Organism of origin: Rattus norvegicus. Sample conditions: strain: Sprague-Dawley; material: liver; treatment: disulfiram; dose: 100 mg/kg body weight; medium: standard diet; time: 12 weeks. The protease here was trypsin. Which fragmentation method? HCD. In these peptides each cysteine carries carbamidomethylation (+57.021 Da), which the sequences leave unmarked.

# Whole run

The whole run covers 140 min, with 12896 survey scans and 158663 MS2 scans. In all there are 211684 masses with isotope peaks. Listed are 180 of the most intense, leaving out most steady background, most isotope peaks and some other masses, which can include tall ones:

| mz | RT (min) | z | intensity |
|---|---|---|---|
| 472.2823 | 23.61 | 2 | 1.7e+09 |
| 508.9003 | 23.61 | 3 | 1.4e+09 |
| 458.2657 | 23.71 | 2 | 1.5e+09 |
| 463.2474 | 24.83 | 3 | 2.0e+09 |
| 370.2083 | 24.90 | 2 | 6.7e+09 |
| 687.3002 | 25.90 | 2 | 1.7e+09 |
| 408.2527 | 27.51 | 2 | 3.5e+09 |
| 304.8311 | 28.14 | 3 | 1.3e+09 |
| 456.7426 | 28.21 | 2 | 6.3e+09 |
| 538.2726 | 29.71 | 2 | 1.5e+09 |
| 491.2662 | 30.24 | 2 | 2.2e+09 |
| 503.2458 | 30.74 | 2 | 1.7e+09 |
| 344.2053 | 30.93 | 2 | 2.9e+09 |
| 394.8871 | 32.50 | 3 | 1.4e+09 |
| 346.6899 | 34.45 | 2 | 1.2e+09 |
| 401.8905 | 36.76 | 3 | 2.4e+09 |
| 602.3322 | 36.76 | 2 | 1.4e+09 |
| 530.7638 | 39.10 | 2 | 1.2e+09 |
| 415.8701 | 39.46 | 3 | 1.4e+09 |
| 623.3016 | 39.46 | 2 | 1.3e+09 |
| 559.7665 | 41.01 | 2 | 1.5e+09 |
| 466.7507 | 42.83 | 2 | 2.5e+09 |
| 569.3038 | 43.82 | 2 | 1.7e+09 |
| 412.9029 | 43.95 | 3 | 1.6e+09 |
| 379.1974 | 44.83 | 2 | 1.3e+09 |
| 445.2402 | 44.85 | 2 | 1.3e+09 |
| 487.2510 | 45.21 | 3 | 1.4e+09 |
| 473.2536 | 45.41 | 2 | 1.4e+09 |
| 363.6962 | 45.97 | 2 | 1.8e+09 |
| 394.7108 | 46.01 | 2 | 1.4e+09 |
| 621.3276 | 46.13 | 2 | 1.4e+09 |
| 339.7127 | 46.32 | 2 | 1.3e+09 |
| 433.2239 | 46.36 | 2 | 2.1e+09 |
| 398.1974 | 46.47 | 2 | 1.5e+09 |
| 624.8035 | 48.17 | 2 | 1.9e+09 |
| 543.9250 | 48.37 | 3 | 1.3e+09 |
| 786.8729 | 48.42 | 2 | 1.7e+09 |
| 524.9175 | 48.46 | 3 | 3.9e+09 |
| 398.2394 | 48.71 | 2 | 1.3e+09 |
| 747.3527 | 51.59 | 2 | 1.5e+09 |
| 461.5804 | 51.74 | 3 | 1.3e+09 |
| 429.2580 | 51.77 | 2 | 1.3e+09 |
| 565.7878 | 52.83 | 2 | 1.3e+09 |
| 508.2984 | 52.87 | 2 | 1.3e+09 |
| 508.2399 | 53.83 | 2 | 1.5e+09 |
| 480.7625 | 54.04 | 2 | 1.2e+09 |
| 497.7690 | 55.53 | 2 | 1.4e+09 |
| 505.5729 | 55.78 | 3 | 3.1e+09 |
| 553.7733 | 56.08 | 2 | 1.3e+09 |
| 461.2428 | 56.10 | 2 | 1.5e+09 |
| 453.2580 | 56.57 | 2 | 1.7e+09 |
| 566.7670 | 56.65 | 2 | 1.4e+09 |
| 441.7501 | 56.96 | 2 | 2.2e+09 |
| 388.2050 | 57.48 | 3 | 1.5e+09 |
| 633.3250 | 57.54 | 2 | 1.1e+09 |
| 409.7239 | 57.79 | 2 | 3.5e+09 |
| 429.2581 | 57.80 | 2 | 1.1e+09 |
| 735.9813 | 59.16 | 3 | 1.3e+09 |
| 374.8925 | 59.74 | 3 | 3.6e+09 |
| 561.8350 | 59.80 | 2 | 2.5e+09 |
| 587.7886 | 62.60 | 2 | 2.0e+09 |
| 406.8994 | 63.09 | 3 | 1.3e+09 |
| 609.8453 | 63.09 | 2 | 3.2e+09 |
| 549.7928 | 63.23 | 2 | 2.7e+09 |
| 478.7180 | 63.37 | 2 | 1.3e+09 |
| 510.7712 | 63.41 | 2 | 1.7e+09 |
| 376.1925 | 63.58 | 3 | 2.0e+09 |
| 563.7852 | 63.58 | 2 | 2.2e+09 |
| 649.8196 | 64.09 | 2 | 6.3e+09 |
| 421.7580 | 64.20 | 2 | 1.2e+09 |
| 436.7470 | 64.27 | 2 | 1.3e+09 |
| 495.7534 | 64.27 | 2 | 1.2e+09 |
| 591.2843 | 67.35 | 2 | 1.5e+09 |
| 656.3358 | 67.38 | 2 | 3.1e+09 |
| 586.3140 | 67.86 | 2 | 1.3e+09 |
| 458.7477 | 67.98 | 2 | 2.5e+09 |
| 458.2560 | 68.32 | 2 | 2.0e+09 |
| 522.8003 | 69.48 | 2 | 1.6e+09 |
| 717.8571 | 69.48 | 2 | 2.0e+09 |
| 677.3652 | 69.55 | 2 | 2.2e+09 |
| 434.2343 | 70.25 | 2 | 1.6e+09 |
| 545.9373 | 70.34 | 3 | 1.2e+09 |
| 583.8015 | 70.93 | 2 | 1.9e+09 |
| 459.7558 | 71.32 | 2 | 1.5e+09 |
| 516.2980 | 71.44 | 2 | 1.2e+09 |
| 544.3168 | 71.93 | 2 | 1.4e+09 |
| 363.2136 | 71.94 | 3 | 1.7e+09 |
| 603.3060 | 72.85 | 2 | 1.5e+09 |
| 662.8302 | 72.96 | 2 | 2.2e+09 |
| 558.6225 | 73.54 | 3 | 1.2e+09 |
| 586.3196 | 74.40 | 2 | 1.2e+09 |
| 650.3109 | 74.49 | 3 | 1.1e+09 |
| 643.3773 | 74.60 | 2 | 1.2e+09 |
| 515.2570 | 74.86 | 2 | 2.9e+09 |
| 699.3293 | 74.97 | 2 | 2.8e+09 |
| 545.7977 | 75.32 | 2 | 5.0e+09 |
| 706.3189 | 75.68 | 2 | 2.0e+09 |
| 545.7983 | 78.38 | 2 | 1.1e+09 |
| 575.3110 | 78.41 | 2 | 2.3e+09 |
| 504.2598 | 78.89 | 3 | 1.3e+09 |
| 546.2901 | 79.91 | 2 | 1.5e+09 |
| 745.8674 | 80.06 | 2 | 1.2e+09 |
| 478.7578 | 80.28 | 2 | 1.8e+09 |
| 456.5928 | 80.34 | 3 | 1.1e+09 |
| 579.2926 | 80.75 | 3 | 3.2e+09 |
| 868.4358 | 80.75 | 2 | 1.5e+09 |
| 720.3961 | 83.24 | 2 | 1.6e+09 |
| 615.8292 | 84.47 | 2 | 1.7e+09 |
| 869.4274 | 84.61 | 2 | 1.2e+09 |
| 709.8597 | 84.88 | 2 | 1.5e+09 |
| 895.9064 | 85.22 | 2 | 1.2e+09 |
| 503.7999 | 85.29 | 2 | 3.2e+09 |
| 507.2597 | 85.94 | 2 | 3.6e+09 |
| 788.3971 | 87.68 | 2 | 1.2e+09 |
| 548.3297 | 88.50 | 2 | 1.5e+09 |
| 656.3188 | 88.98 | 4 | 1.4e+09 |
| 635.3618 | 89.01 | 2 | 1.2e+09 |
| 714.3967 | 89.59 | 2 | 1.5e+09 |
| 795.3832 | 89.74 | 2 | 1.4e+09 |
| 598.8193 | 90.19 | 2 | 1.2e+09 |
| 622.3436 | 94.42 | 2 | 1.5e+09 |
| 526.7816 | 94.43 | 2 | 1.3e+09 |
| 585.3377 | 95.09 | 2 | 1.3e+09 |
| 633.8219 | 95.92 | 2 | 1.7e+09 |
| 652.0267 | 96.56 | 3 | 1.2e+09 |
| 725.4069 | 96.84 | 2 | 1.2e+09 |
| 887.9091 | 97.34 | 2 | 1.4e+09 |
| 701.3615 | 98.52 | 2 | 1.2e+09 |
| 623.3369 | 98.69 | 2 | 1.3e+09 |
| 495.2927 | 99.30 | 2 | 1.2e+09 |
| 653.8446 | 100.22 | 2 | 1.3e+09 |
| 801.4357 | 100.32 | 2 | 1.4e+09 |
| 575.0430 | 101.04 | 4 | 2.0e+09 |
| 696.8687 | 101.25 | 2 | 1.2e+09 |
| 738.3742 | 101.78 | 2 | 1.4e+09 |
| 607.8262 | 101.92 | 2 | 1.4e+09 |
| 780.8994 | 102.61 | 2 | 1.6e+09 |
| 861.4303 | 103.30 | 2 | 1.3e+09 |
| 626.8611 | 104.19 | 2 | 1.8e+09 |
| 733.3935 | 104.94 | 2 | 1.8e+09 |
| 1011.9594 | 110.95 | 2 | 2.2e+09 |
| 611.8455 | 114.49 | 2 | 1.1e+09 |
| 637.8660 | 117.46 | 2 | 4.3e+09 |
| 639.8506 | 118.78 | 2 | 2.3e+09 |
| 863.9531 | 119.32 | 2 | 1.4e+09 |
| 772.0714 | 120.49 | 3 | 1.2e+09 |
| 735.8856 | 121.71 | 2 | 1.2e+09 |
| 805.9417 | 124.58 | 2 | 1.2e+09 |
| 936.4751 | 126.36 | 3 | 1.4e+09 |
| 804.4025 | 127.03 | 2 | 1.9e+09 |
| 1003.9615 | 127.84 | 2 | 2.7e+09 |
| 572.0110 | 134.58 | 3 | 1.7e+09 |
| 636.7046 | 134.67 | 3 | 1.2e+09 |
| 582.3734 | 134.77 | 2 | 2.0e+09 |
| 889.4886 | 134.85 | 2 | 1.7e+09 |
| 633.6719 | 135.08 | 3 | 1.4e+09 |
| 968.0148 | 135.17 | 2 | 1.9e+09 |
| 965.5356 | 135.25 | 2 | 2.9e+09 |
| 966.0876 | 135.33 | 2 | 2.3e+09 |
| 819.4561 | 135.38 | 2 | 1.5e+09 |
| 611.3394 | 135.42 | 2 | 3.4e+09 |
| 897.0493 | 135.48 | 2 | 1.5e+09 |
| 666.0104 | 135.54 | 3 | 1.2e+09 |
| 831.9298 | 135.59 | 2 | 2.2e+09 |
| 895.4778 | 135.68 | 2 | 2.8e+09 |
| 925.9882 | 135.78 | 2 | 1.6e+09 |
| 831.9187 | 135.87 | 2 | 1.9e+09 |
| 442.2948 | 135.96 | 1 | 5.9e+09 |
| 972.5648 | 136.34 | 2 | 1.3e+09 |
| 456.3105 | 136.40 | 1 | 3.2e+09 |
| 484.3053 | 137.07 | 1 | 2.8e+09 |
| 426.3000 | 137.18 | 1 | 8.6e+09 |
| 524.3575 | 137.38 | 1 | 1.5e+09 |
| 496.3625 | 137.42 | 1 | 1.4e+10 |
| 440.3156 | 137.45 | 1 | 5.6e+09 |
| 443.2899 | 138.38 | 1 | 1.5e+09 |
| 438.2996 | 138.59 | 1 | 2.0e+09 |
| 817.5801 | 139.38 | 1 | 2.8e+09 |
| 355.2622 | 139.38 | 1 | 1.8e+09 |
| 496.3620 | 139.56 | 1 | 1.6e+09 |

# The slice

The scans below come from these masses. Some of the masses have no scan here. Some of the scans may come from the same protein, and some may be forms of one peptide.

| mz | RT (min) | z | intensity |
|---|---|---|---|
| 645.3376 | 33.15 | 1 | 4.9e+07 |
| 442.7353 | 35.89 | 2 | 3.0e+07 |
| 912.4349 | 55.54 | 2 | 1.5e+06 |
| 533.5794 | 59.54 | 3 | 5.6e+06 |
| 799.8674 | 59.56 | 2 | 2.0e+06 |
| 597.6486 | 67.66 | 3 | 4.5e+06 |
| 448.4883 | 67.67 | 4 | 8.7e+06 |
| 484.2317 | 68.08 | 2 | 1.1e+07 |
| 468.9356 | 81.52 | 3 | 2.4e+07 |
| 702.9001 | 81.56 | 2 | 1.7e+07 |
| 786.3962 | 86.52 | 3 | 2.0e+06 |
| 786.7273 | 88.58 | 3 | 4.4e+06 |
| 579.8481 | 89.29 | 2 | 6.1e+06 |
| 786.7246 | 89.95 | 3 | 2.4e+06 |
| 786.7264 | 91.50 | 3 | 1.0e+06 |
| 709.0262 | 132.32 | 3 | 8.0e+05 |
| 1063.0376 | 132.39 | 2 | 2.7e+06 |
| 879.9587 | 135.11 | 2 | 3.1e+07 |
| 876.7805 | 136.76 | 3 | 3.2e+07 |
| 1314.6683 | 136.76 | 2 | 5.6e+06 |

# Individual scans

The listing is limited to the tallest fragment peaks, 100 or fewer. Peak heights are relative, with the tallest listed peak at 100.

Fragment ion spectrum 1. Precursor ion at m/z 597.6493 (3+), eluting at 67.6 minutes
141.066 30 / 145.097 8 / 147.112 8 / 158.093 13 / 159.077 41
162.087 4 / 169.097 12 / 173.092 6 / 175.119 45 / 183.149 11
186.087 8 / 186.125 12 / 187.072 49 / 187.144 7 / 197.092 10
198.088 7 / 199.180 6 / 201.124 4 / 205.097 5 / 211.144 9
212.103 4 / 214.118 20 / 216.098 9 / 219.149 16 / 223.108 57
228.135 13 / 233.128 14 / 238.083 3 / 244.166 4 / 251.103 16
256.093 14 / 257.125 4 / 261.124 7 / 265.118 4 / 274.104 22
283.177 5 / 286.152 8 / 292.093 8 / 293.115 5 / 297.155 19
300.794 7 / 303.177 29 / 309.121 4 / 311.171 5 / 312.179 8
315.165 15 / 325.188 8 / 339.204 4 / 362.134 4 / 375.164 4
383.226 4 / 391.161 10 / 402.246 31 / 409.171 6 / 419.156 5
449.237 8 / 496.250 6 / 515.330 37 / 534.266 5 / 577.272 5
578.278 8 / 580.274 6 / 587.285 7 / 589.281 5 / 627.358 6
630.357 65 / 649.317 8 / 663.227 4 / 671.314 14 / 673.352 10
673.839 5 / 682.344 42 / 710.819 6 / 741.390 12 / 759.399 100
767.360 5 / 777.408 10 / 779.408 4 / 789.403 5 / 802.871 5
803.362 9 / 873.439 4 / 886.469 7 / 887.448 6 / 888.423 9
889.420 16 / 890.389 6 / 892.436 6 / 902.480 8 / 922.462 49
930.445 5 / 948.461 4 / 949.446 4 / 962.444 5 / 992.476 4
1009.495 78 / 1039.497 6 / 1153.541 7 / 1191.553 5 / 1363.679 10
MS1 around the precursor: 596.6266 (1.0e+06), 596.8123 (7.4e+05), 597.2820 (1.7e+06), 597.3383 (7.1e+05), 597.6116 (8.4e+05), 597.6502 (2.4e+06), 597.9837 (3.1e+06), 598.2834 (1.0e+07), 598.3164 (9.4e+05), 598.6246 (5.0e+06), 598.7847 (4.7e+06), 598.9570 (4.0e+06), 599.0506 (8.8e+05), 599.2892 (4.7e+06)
Top hit: VNTLPLNFDKAEHHR
Confidence: 99%
Source protein: Alpha-1-macroglobulin (A1m, Q63041)
Identified fragments: 759.40 y6-H2O; 175.12 y1; 682.34 y11++; 214.12 b2; 297.16 b3-H2O; 315.17 b3; 158.09 y1-NH3; 186.13 a2; 777.41 y6; 1363.68 y11; 673.35 y11-H2O++; 197.09 b2-NH3; 578.28 y4; 449.24 y3; 325.19 PLN internal; 312.18 y2; 649.32 y5; 1153.54 y9; 587.29 PLNFD internal; 892.44 y7; 1039.50 y8; 577.27 y9++; 673.84 y11-NH3++; 789.40 y13++
Further peaks fit a co-eluting peptide: GESYEDLVQR (2+), giving 187.07 b2; 274.10 b3; 303.18 y2; 402.25 y3; 515.33 y4; 630.36 y5; 922.46 y7; 1009.50 y8

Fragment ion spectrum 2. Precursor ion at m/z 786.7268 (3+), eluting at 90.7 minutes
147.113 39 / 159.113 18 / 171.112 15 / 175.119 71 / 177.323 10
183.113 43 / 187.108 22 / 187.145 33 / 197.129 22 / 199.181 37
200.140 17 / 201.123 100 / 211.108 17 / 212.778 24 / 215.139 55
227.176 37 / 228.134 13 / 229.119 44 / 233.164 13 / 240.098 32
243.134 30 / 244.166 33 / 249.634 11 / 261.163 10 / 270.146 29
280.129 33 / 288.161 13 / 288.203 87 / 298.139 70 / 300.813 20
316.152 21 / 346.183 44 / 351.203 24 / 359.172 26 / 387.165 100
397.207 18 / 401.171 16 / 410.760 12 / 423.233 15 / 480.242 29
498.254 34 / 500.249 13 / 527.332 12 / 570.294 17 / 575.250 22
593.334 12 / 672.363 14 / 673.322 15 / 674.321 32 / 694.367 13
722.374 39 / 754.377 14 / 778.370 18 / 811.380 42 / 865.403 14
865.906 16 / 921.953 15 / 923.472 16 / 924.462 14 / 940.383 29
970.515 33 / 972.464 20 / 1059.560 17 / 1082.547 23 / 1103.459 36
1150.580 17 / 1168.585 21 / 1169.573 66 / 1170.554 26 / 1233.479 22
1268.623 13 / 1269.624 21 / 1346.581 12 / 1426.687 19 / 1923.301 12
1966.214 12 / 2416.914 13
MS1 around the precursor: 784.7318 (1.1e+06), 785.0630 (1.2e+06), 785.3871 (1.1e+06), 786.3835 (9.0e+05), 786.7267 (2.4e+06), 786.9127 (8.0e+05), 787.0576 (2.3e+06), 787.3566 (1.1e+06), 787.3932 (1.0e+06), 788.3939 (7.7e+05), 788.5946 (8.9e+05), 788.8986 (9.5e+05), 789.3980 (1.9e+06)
Top hit: EVSVTIESSGTVSGTLHVNN(+0.98)GNR
Confidence: 95%
Source protein: Alpha-1-macroglobulin (A1m, Q63041)
Identified fragments: 201.12 a2; 175.12 y1; 298.14 b3-H2O; 1169.57 y11; 346.18 y3; 229.12 b2; 811.38 y7; 498.25 b5-H2O; 674.32 y6; 1082.55 y10; 575.25 y5; 316.15 b3; 972.46 y19++; 1426.69 y14; 397.21 b4-H2O; 211.11 b2-H2O; 865.91 y17++ isotope; 921.95 y18++; 865.40 y17++; 924.46 y8; 288.16 a3; 1268.62 y12

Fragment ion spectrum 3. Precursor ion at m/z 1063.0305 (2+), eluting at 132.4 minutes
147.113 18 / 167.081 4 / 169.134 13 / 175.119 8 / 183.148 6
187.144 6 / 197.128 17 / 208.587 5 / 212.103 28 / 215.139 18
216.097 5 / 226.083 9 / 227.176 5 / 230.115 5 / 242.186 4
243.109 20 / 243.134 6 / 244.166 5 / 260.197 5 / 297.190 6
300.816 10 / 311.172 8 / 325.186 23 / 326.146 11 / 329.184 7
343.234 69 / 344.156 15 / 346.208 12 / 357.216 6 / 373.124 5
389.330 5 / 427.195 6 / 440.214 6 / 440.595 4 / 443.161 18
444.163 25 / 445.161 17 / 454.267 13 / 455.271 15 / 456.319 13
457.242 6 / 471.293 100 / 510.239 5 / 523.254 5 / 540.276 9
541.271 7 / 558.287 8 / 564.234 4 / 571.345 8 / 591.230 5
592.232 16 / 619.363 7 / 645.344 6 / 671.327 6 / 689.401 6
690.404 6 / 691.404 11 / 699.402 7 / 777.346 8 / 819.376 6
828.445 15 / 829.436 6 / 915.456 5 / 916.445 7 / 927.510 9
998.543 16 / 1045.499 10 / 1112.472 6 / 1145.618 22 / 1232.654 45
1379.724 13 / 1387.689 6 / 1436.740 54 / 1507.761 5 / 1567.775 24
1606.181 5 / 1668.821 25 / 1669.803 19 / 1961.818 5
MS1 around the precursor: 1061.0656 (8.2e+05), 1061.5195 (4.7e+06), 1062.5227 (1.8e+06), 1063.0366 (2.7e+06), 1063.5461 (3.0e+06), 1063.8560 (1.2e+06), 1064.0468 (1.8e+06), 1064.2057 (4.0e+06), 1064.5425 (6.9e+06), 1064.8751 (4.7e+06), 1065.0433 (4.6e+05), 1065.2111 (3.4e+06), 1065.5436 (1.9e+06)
Top hit: LTNQTMGFSFAVEQDIPVK
Confidence: 90%
Source protein: Alpha-1-macroglobulin (A1m, Q63041)
Identified fragments: 343.23 y3; 1436.74 y13; 1232.65 y11; 212.10 QT-H2O internal; 1668.82 y15; 1567.78 y14; 1145.62 y10; 243.11 NQ internal; 147.11 y1; 215.14 b2; 197.13 b2-H2O; 998.54 y9; 344.16 TNQ internal; 828.45 y7; 456.32 y4; 1379.72 y12; 326.15 TNQ-H2O internal; 927.51 y8; 540.28 b5-H2O; 311.17 b3-H2O; 558.29 b5; 571.35 y5; 699.40 y6; 329.18 b3; 457.24 b4; 187.14 a2; 440.21 b4-NH3; 671.33 b6-H2O; 216.10 TN internal; 230.12 QT internal

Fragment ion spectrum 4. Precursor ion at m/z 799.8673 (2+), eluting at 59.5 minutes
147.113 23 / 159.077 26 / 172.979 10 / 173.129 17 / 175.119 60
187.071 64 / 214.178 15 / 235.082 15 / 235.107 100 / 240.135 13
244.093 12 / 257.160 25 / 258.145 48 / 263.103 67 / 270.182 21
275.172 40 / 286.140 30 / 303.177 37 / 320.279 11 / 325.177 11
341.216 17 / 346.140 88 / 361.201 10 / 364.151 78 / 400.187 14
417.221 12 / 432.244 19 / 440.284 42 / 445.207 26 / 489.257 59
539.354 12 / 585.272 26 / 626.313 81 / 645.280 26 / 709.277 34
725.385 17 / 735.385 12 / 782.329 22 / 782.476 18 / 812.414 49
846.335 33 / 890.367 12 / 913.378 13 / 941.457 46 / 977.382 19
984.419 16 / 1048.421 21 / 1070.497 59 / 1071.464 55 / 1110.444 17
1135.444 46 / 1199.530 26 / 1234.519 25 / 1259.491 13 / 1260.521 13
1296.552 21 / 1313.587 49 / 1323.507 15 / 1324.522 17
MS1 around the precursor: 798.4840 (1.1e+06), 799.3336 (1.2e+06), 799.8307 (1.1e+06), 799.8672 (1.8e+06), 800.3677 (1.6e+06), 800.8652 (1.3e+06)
Top hit: DAVNEEESVHWQR
Confidence: 99%
Source protein: Alpha-1-macroglobulin (A1m, Q63041)
Identified fragments: 626.31 y4; 187.07 b2; 175.12 y1; 489.26 y3; 1070.50 y8; 1313.59 y10; 812.41 y6; 258.15 a3; 941.46 y7; 303.18 y2; 286.14 b3; 1199.53 y9; 159.08 a2; 1296.55 b11; 725.39 y5; 400.19 b4

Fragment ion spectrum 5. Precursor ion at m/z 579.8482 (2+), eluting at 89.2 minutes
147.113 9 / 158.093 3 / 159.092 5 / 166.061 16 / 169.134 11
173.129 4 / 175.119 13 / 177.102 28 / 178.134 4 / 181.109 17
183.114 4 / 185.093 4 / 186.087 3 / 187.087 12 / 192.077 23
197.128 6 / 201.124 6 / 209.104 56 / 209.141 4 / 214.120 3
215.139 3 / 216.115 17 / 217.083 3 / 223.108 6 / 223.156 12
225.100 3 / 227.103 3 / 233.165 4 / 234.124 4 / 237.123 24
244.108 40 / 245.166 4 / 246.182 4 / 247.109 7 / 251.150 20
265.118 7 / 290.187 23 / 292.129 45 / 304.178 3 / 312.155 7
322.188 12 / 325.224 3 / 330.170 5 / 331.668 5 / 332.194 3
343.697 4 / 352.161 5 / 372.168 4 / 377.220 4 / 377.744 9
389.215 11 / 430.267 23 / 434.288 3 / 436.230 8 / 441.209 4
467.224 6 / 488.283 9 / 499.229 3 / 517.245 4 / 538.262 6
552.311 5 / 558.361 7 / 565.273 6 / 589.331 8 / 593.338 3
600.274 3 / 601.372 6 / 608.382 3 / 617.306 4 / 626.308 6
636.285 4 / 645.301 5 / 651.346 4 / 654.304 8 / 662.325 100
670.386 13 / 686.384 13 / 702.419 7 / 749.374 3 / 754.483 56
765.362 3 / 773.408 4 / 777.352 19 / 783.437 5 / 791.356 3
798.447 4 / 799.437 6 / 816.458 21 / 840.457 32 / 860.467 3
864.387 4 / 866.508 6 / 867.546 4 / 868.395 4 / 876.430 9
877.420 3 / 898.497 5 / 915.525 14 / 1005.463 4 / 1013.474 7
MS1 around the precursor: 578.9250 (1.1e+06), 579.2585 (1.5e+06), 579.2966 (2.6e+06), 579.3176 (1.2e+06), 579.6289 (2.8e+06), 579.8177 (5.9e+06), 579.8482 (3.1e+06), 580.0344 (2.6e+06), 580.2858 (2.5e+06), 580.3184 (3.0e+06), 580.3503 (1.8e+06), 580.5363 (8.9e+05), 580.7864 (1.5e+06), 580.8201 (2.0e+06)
Top hit: SGFIPVKPSVK
Confidence: 85%
Close rivals: SGFIPVKSPVK, probability 10%
Source protein: Alpha-1-macroglobulin (A1m, Q63041)
Identified fragments under the best match: 754.48 y7; 292.13 b3; 430.27 y4; 147.11 y1; 377.74 y7++; 558.36 y5; 246.18 y2; 434.29 y8++

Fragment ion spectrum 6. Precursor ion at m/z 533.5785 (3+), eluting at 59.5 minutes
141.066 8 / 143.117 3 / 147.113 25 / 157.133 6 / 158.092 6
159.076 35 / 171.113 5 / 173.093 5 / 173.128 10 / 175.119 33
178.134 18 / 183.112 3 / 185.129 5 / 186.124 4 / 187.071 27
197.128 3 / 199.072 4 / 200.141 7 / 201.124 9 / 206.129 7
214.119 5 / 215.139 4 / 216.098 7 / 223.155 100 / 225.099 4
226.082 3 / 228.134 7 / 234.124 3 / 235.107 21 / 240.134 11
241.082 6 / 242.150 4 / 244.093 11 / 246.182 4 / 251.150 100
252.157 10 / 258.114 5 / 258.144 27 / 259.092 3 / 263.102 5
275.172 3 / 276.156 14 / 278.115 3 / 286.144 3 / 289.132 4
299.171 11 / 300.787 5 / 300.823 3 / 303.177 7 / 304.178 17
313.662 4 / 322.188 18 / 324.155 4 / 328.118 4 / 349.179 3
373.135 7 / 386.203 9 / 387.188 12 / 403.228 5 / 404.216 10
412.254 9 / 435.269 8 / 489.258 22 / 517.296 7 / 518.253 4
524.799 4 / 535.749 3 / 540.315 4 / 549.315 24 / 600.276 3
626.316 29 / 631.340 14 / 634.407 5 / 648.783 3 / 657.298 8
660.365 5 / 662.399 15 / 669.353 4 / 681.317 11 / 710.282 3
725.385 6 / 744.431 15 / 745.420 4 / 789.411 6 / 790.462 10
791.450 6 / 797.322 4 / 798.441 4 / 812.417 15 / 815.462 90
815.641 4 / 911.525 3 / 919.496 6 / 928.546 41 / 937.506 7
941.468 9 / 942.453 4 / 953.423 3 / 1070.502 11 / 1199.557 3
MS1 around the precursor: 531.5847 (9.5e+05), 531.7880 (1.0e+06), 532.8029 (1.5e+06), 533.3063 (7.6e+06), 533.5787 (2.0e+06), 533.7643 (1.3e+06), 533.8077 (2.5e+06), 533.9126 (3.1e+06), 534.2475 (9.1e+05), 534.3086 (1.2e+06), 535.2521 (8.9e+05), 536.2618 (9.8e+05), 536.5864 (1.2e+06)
The same neutral mass as scan 4, in a different charge state and at about the same time. Shared peaks include scan 4's y1, y2, y3, y4, y5, y6, y7 and y8.
Top hit: DAVNEEESVHWQR
Confidence: 99%
Source protein: Alpha-1-macroglobulin (A1m, Q63041)
Identified fragments: 159.08 a2; 175.12 y1; 626.32 y4; 258.14 a3; 187.07 b2; 489.26 y3; 812.42 y6; 1070.50 y8; 941.47 y7; 657.30 y10++; 373.14 NEE internal; 303.18 y2; 725.39 y5; 158.09 y1-NH3; 313.66 y4++; 535.75 y8++; 648.78 b11++; 600.28 y9++

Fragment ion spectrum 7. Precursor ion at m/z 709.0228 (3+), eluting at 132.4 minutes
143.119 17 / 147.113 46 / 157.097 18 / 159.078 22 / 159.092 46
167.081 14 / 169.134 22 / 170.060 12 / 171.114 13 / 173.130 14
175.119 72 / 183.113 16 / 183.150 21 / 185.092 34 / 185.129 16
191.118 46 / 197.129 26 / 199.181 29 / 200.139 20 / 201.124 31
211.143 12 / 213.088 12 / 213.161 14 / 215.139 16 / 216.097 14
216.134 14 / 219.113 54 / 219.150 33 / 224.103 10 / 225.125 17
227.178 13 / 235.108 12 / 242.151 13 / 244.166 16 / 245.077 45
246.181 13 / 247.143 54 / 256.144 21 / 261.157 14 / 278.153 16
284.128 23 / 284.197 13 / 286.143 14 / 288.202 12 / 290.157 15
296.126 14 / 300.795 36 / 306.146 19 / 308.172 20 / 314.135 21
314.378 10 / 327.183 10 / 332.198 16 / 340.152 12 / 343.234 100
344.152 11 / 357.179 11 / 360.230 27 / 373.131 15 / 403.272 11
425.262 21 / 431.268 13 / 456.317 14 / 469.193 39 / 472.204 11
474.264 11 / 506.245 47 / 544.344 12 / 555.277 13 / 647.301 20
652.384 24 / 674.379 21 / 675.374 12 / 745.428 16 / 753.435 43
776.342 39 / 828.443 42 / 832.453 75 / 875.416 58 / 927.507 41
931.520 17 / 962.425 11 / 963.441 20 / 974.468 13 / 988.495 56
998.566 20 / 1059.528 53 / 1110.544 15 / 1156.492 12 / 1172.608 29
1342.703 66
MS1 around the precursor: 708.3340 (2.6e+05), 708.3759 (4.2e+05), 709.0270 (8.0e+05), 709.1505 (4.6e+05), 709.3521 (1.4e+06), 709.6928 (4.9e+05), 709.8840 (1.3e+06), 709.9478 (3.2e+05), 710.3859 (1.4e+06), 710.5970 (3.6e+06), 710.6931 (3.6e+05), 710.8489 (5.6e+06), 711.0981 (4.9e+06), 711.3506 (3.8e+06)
The same neutral mass as scan 3, in a different charge state and at about the same time. Recurring here: scan 3's b2, y1, y3, y4, y7 and y8.
Top hit: LTNQTMGFSFAVEQDIPVK
Confidence: 90%
Source protein: Alpha-1-macroglobulin (A1m, Q63041)
Identified fragments: 343.23 y3; 875.42 b8-H2O; 147.11 y1; 828.44 y7; 927.51 y8; 197.13 b2-H2O; 215.14 b2; 456.32 y4; 246.18 y2
Further peaks fit a co-eluting peptide: VFLALVEEVEDR (2+), giving 175.12 y1; 247.14 b2; 360.23 b3; 431.27 b4; 647.30 y5; 776.34 y6; 988.50 y8; 1059.53 y9; 1172.61 y10

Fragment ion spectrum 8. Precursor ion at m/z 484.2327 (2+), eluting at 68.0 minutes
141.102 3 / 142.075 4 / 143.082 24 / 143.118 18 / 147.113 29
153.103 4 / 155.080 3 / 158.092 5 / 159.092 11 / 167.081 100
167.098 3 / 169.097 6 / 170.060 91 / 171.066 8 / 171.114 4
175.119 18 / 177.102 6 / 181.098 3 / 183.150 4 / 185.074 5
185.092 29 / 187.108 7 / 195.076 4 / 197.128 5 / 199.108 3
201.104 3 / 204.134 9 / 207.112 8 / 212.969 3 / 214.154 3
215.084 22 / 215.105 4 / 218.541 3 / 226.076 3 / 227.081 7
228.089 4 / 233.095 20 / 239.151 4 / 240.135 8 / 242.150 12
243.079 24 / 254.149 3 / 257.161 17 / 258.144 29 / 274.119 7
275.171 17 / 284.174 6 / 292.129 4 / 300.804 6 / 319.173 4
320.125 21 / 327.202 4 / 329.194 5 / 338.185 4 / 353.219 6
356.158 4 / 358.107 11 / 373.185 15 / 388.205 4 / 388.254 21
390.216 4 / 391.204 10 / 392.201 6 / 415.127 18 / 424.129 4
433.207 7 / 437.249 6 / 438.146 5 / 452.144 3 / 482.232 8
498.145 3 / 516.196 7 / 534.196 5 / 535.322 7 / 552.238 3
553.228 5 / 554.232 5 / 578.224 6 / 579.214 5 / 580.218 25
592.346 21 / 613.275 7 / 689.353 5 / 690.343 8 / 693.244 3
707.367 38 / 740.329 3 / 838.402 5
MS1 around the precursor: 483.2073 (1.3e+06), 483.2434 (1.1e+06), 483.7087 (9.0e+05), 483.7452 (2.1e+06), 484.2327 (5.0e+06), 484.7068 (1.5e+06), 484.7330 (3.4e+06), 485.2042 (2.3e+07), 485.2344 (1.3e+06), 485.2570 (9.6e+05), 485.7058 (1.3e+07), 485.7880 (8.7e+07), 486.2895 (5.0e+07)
Top hit: EMDGFLQK
Confidence: 99%
Source protein: Phosphomannomutase (Pmm2, B5DF46)
Identified fragments: 707.37 y6; 258.14 y2-NH3; 147.11 y1; 243.08 b2-H2O; 592.35 y5; 388.25 y3; 320.13 DGF internal; 233.10 a2; 415.13 b4-H2O; 257.16 y2-H2O; 275.17 y2; 358.11 b3-H2O; 690.34 y6-NH3; 433.21 DGFL internal; 535.32 y4; 689.35 y6-H2O; 838.40 y7

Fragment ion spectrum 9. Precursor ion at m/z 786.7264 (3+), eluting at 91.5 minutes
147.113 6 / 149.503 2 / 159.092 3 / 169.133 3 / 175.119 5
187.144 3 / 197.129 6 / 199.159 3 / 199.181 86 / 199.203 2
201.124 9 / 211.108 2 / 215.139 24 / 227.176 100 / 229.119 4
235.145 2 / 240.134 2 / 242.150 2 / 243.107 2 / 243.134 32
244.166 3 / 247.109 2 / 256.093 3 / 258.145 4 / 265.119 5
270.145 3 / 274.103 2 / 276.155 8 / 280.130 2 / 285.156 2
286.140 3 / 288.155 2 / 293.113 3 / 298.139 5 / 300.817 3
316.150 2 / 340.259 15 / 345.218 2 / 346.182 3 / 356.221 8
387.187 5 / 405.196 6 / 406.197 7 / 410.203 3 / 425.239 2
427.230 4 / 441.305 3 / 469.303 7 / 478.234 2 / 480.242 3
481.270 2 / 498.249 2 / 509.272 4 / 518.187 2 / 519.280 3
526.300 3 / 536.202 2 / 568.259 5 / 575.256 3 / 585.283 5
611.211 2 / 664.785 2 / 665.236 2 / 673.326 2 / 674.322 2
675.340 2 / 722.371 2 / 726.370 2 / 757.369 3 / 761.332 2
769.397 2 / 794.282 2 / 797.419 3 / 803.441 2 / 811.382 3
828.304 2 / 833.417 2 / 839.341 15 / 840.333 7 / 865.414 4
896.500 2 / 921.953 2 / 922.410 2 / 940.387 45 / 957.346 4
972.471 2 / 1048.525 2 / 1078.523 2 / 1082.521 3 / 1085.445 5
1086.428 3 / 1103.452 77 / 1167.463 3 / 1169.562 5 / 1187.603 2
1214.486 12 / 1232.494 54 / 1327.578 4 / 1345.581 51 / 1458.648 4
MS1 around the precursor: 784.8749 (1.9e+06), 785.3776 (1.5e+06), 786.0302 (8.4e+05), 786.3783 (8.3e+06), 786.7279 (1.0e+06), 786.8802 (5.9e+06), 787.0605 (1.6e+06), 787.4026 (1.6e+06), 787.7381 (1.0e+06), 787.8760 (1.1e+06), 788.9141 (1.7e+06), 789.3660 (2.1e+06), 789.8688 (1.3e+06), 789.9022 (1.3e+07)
Same precursor as scan 2. The peaks in common include scan 2's y3, y5, y6, y7, y11, y17++, y18++ and y19++.
Top hit: EVSVTIESSGTVSGTLHVNN(+0.98)GNR
Confidence: 80%
Close rivals: EVSVTIESSGTVSGTLHVN(+0.98)NGNR, probability 5%
Source protein: Alpha-1-macroglobulin (A1m, Q63041)
Identified fragments under the best match: 201.12 a2; 406.20 y7++; 1169.56 y11; 585.28 y11++; 298.14 b3-H2O; 175.12 y1; 229.12 b2; 865.41 y17++; 811.38 y7; 1082.52 y10; 346.18 y3; 575.26 y5; 757.37 y15++; 211.11 b2-H2O; 972.47 y19++; 498.25 b5-H2O; 288.16 a3; 674.32 y6; 316.15 b3; 921.95 y18++

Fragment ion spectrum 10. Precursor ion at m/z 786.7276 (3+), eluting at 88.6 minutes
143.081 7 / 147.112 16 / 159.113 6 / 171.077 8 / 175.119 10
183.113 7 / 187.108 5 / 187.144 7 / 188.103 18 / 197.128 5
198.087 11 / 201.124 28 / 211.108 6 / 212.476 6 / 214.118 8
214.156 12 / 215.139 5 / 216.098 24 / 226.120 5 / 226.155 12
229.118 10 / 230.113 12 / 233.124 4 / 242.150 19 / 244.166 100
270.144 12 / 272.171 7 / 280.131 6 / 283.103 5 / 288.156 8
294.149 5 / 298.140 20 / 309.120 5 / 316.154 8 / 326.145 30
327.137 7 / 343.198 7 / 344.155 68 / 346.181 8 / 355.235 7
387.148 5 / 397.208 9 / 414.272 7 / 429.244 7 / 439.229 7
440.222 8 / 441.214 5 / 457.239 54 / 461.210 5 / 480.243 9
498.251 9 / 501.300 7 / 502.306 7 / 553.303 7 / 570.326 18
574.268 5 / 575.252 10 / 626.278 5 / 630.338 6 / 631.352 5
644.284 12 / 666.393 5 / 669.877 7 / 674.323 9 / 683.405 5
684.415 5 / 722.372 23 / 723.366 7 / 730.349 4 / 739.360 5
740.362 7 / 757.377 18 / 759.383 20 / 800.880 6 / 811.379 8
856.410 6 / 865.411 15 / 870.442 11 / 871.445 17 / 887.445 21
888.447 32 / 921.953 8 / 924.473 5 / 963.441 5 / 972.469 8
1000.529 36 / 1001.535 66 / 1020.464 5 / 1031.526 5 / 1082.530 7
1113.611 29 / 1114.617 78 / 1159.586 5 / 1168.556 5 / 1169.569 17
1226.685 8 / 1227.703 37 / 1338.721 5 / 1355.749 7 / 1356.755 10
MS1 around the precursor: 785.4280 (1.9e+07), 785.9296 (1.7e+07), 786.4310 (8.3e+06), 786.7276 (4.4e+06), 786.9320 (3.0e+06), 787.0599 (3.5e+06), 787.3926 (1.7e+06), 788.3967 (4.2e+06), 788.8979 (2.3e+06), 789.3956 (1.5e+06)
Same precursor as scan 2, but 2 min earlier. Shared peaks include that scan's y6, y7, y8, y10, y11, y17++, y18++ and y19++.
Top hit: EVSVTIESSGTVSGTLHVNN(+0.98)GNR
Confidence: 85%
Source protein: Alpha-1-macroglobulin (A1m, Q63041)
Identified fragments: 201.12 a2; 298.14 b3-H2O; 757.38 y15++; 1169.57 y11; 865.41 y17++; 175.12 y1; 575.25 y5; 229.12 b2; 498.25 b5-H2O; 397.21 b4-H2O; 674.32 y6; 972.47 y19++; 811.38 y7; 316.15 b3; 346.18 y3; 288.16 a3; 921.95 y18++; 1082.53 y10; 211.11 b2-H2O; 800.88 y16++; 856.41 y17-H2O++; 461.21 y4; 924.47 y8

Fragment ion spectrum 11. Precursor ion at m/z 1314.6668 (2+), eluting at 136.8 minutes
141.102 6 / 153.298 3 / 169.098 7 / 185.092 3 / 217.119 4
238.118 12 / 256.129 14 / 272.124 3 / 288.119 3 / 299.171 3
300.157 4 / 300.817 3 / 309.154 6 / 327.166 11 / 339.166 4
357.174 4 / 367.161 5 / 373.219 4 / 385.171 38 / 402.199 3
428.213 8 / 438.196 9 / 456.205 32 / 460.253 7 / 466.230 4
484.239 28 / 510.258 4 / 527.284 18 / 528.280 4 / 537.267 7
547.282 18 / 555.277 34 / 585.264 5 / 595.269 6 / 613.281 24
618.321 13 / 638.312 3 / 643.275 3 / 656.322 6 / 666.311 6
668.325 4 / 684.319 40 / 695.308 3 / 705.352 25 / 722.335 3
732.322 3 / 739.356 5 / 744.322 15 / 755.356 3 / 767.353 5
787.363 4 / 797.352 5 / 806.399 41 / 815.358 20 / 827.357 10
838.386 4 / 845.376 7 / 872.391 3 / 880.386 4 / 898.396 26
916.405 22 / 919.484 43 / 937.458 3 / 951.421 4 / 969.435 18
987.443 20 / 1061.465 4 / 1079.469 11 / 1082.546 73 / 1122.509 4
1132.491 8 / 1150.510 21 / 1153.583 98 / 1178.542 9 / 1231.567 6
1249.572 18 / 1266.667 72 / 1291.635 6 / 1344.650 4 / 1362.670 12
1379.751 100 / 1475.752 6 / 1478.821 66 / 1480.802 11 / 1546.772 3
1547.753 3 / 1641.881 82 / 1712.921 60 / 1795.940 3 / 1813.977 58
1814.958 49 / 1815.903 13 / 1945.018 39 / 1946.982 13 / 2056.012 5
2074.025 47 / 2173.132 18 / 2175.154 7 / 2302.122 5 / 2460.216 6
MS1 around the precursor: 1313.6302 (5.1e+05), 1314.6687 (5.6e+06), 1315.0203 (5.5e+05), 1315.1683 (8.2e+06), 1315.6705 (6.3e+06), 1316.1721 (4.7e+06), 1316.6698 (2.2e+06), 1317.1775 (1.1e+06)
Top hit: APSAEVEMTAYVLLAYLTSASSRPT
Confidence: 99%
Source protein: Alpha-1-macroglobulin (A1m, Q63041)
Identified fragments: 1379.75 y13; 1153.58 y11; 1641.88 y15; 1082.55 y10; 1266.67 y12; 1478.82 y14; 1712.92 y16; 1813.98 y17; 919.48 y9; 806.40 y8; 684.32 b7; 1945.02 y18; 385.17 PSAE internal; 555.28 b6; 456.21 b5; 484.24 PSAEV internal; 898.40 b9-H2O; 705.35 y7; 613.28 PSAEVE internal; 916.41 b9; 1150.51 b11; 815.36 b8; 987.44 b10; 1249.57 b12; 969.44 b10-H2O; 527.28 a6; 2173.13 y20; 547.28 y5; 256.13 b3; 618.32 y6; 238.12 b3-H2O; 1362.67 b13; 327.17 b4; 438.20 b5-H2O; 1132.49 b11-H2O; 428.21 a5; 460.25 y4; 537.27 b6-H2O; 169.10 b2; 309.15 b4-H2O; 656.32 a7; 141.10 a2; 1231.57 b12-H2O; 1475.75 b14; 2460.22 y23; 666.31 b7-H2O; 797.35 b8-H2O; 217.12 y2; 1122.51 a11; 787.36 a8; 373.22 y3; 300.16 AEV internal; 1344.65 b13-H2O; 1546.77 b15; 185.09 PS internal; 288.12 SAE internal; 299.17 a4; 1795.94 y17-H2O

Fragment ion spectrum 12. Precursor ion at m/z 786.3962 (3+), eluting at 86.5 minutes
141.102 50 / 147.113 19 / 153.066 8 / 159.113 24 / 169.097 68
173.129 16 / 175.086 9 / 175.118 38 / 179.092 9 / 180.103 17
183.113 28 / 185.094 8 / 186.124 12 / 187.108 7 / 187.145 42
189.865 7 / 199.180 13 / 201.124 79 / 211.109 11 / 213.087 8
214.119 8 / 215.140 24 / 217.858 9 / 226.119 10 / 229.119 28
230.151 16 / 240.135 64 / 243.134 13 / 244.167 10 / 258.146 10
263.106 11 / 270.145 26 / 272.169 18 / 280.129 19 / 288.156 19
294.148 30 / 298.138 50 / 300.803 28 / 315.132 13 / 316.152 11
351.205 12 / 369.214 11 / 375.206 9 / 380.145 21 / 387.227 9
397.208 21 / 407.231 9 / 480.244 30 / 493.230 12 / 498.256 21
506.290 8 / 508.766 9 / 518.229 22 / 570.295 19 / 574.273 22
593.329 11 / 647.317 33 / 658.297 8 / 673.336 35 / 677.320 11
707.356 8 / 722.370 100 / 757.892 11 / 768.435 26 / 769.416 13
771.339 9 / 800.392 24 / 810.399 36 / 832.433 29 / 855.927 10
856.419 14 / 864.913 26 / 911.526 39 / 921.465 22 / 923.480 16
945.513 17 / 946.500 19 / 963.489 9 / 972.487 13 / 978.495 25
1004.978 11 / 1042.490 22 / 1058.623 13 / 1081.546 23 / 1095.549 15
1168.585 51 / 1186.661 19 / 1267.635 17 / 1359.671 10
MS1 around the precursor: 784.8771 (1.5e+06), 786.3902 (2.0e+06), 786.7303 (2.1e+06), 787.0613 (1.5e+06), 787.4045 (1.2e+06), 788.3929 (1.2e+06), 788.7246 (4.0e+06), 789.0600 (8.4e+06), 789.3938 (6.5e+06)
Against scan 2, this peptide measures about 0.99 Da lighter. The peaks in common include that scan's b2, b3 and y1. Shifted by that mass: that scan's y6 to 673.34, y7 to 810.40, y8 to 923.48, y10 to 1081.55, y11 to 1168.59.
Top hit: EVSVTIESSGTVSGTLHVNNGNR
Confidence: 99%
Source protein: Alpha-1-macroglobulin (A1m, Q63041)
Identified fragments: 201.12 a2; 240.14 GTV-H2O internal; 1168.59 y11; 298.14 b3-H2O; 175.12 y1; 810.40 y7; 673.34 y6; 229.12 b2; 864.91 y17++; 800.39 y16++; 1081.55 y10; 921.47 y18++; 574.27 y5; 498.26 b5-H2O; 397.21 b4-H2O; 288.16 a3; 1267.64 y12; 923.48 y8; 856.42 y17-NH3++; 211.11 b2-H2O; 316.15 b3; 855.93 y17-H2O++; 258.15 GTV internal

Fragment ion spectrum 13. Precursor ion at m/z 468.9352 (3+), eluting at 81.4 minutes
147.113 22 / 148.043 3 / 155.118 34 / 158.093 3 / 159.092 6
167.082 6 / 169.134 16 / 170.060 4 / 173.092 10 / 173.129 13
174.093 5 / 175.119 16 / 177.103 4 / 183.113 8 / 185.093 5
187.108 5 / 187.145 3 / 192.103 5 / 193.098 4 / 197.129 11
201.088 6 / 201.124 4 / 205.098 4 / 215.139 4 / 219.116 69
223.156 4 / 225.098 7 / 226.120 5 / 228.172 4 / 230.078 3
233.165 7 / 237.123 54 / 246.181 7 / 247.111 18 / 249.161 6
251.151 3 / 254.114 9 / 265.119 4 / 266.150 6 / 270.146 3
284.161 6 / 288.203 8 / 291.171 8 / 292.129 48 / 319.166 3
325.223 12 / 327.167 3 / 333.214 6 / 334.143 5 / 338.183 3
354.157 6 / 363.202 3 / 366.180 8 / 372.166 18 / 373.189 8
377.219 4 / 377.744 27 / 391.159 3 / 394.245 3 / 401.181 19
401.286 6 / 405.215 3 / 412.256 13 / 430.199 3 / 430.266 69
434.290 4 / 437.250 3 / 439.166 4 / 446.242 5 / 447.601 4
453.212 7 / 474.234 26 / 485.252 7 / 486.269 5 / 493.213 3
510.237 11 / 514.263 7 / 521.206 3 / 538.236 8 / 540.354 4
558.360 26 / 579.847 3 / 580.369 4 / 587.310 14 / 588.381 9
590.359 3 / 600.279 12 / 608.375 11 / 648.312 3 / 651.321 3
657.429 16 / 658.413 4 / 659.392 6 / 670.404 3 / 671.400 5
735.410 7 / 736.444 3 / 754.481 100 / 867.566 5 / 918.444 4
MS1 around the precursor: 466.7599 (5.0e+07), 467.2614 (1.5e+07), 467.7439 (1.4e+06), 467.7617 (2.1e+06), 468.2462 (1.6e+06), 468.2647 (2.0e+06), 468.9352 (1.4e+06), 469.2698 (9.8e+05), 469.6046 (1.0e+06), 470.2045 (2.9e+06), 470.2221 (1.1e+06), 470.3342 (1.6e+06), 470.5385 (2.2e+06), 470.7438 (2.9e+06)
Against scan 5, the neutral mass is about 246.10 Da heavier. The peaks in common include that scan's y1, y2, y4, y5, y7, y7++ and y8++. Shifted by that mass: that scan's b3 to 538.24 (b5 here).
Top hit: M(+15.99)VSGFIPVKPSVK
Confidence: 99%
Source protein: Alpha-1-macroglobulin (A1m, Q63041)
Identified fragments: 754.48 y7; 219.12 a2; 430.27 y4; 292.13 SGF internal; 377.74 y7++; 558.36 y5; 474.23 b5-CH4SO; 147.11 y1; 247.11 b2; 657.43 y6; 412.26 y4-H2O; 325.22 PVK internal; 608.38 PVKPSV internal; 510.24 a5; 538.24 b5; 183.11 b2-CH4SO; 246.18 y2; 266.15 PSV-H2O internal; 284.16 PSV internal; 333.21 y3; 334.14 b3; 867.57 y8; 434.29 y8++; 447.60 precursor-CH4SO+++; 228.17 y2-H2O; 540.35 y5-H2O; 327.17 b4-CH4SO; 579.85 y11++; 651.32 b6; 270.15 b3-CH4SO; 405.22 SGFI internal

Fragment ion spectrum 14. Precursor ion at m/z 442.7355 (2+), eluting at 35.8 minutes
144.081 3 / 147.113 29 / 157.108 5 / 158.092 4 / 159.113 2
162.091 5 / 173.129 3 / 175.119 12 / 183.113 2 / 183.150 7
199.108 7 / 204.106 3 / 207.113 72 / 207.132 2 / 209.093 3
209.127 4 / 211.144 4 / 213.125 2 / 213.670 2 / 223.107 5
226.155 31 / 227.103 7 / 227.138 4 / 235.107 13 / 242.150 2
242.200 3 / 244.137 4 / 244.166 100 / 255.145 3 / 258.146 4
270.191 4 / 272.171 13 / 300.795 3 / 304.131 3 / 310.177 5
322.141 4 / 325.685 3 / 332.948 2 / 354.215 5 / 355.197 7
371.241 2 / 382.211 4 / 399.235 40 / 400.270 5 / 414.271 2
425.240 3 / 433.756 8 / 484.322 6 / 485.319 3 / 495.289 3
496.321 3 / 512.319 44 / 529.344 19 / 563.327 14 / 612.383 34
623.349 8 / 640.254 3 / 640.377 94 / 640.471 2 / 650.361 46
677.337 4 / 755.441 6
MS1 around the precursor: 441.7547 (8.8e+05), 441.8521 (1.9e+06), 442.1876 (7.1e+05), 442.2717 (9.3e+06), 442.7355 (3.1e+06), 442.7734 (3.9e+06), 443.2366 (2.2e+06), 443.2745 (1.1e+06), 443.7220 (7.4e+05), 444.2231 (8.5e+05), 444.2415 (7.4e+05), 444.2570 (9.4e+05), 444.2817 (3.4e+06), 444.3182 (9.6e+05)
Top hit: SFSYKPR
Confidence: 98%
Source protein: Alpha-1-macroglobulin (A1m, Q63041)
Identified fragments: 207.11 a2; 650.36 y5; 563.33 y4; 235.11 b2; 272.17 y2; 175.12 y1; 400.27 y3; 157.11 y1-H2O; 322.14 b3; 158.09 y1-NH3; 255.15 y2-NH3; 304.13 b3-H2O; 325.69 y5++

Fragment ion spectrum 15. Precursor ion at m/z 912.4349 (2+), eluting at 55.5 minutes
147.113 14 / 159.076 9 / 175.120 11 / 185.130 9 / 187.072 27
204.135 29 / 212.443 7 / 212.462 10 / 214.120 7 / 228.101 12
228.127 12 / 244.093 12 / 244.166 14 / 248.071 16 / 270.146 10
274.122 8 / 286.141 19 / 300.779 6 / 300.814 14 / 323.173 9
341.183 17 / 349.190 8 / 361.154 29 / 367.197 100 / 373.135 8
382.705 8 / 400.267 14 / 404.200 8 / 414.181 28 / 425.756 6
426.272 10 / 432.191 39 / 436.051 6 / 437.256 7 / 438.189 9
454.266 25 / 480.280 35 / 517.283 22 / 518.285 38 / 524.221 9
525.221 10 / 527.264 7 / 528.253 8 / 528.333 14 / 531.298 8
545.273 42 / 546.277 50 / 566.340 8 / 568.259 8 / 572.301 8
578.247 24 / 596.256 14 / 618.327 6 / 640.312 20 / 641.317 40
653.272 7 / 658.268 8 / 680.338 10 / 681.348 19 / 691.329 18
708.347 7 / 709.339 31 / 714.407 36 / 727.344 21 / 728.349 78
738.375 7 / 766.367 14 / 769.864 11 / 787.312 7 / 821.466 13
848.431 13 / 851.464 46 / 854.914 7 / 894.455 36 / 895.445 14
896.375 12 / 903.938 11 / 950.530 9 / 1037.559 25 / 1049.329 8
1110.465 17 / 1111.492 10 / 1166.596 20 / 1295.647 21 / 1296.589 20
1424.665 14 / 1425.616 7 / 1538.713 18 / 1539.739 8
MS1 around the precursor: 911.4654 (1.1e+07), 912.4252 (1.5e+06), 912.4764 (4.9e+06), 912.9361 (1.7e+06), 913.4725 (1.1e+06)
Relative to scan 4, the neutral mass is about 225.14 Da heavier. Shared peaks include that scan's b2 and b3. Moved by the same mass: that scan's y3 to 714.41 (y5 here), y4 to 851.46 (y6 here), y5 to 950.53 (y7 here), y6 to 1037.56 (y8 here), y7 to 1166.60 (y9 here).
Top hit: DAVNEEESVHWQRPK
Confidence: 99%
Source protein: Alpha-1-macroglobulin (A1m, Q63041)
Identified fragments: 851.46 y6; 714.41 y5; 187.07 b2; 1037.56 y8; 1295.65 y10; 1166.60 y9; 286.14 b3; 1538.71 y12; 1110.47 b10; 1424.67 y11; 528.33 y4; 147.11 y1; 244.17 y2; 400.27 y3; 769.86 y12++; 903.94 precursor-NH3++; 159.08 a2; 950.53 y7; 658.27 b6; 373.14 NEE internal; 787.31 b7; 854.91 y14++

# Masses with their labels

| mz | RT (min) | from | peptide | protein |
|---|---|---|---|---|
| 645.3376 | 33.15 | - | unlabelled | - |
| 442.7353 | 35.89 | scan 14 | SFSYKPR | A1m |
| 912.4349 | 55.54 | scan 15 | DAVNEEESVHWQRPK | A1m |
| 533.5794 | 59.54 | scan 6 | DAVNEEESVHWQR | A1m |
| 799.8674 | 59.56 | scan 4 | DAVNEEESVHWQR | A1m |
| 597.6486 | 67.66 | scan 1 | VNTLPLNFDKAEHHR | A1m |
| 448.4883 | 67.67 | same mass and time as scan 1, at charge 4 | VNTLPLNFDKAEHHR | A1m |
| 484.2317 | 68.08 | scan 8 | EMDGFLQK | Pmm2 |
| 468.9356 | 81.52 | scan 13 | M(+15.99)VSGFIPVKPSVK | A1m |
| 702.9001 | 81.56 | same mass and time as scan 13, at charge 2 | M(+15.99)VSGFIPVKPSVK | A1m |
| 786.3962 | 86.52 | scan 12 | EVSVTIESSGTVSGTLHVNNGNR | A1m |
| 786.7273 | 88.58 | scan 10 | EVSVTIESSGTVSGTLHVNN(+0.98)GNR | A1m |
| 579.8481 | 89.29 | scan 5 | SGFIPVKPSVK | A1m |
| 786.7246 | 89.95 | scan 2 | EVSVTIESSGTVSGTLHVNN(+0.98)GNR | A1m |
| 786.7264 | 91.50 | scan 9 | EVSVTIESSGTVSGTLHVNN(+0.98)GNR (site uncertain) | A1m |
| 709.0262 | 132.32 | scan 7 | LTNQTMGFSFAVEQDIPVK | A1m |
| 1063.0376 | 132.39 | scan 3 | LTNQTMGFSFAVEQDIPVK | A1m |
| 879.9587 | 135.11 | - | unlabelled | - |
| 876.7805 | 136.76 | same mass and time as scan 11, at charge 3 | APSAEVEMTAYVLLAYLTSASSRPT | A1m |
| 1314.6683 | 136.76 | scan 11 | APSAEVEMTAYVLLAYLTSASSRPT | A1m |

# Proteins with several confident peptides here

- Scans 1, 2, 3, 4, 5, 6, 7, 9, 10, 11, 12, 13, 14 and 15: 9 peptides of Alpha-1-macroglobulin (A1m, Q63041). These scans cover residues 1187-1201, 1212-1243, 1298-1320, 1369-1383, 1409-1421 and 1446-1464 of its 1500 residues.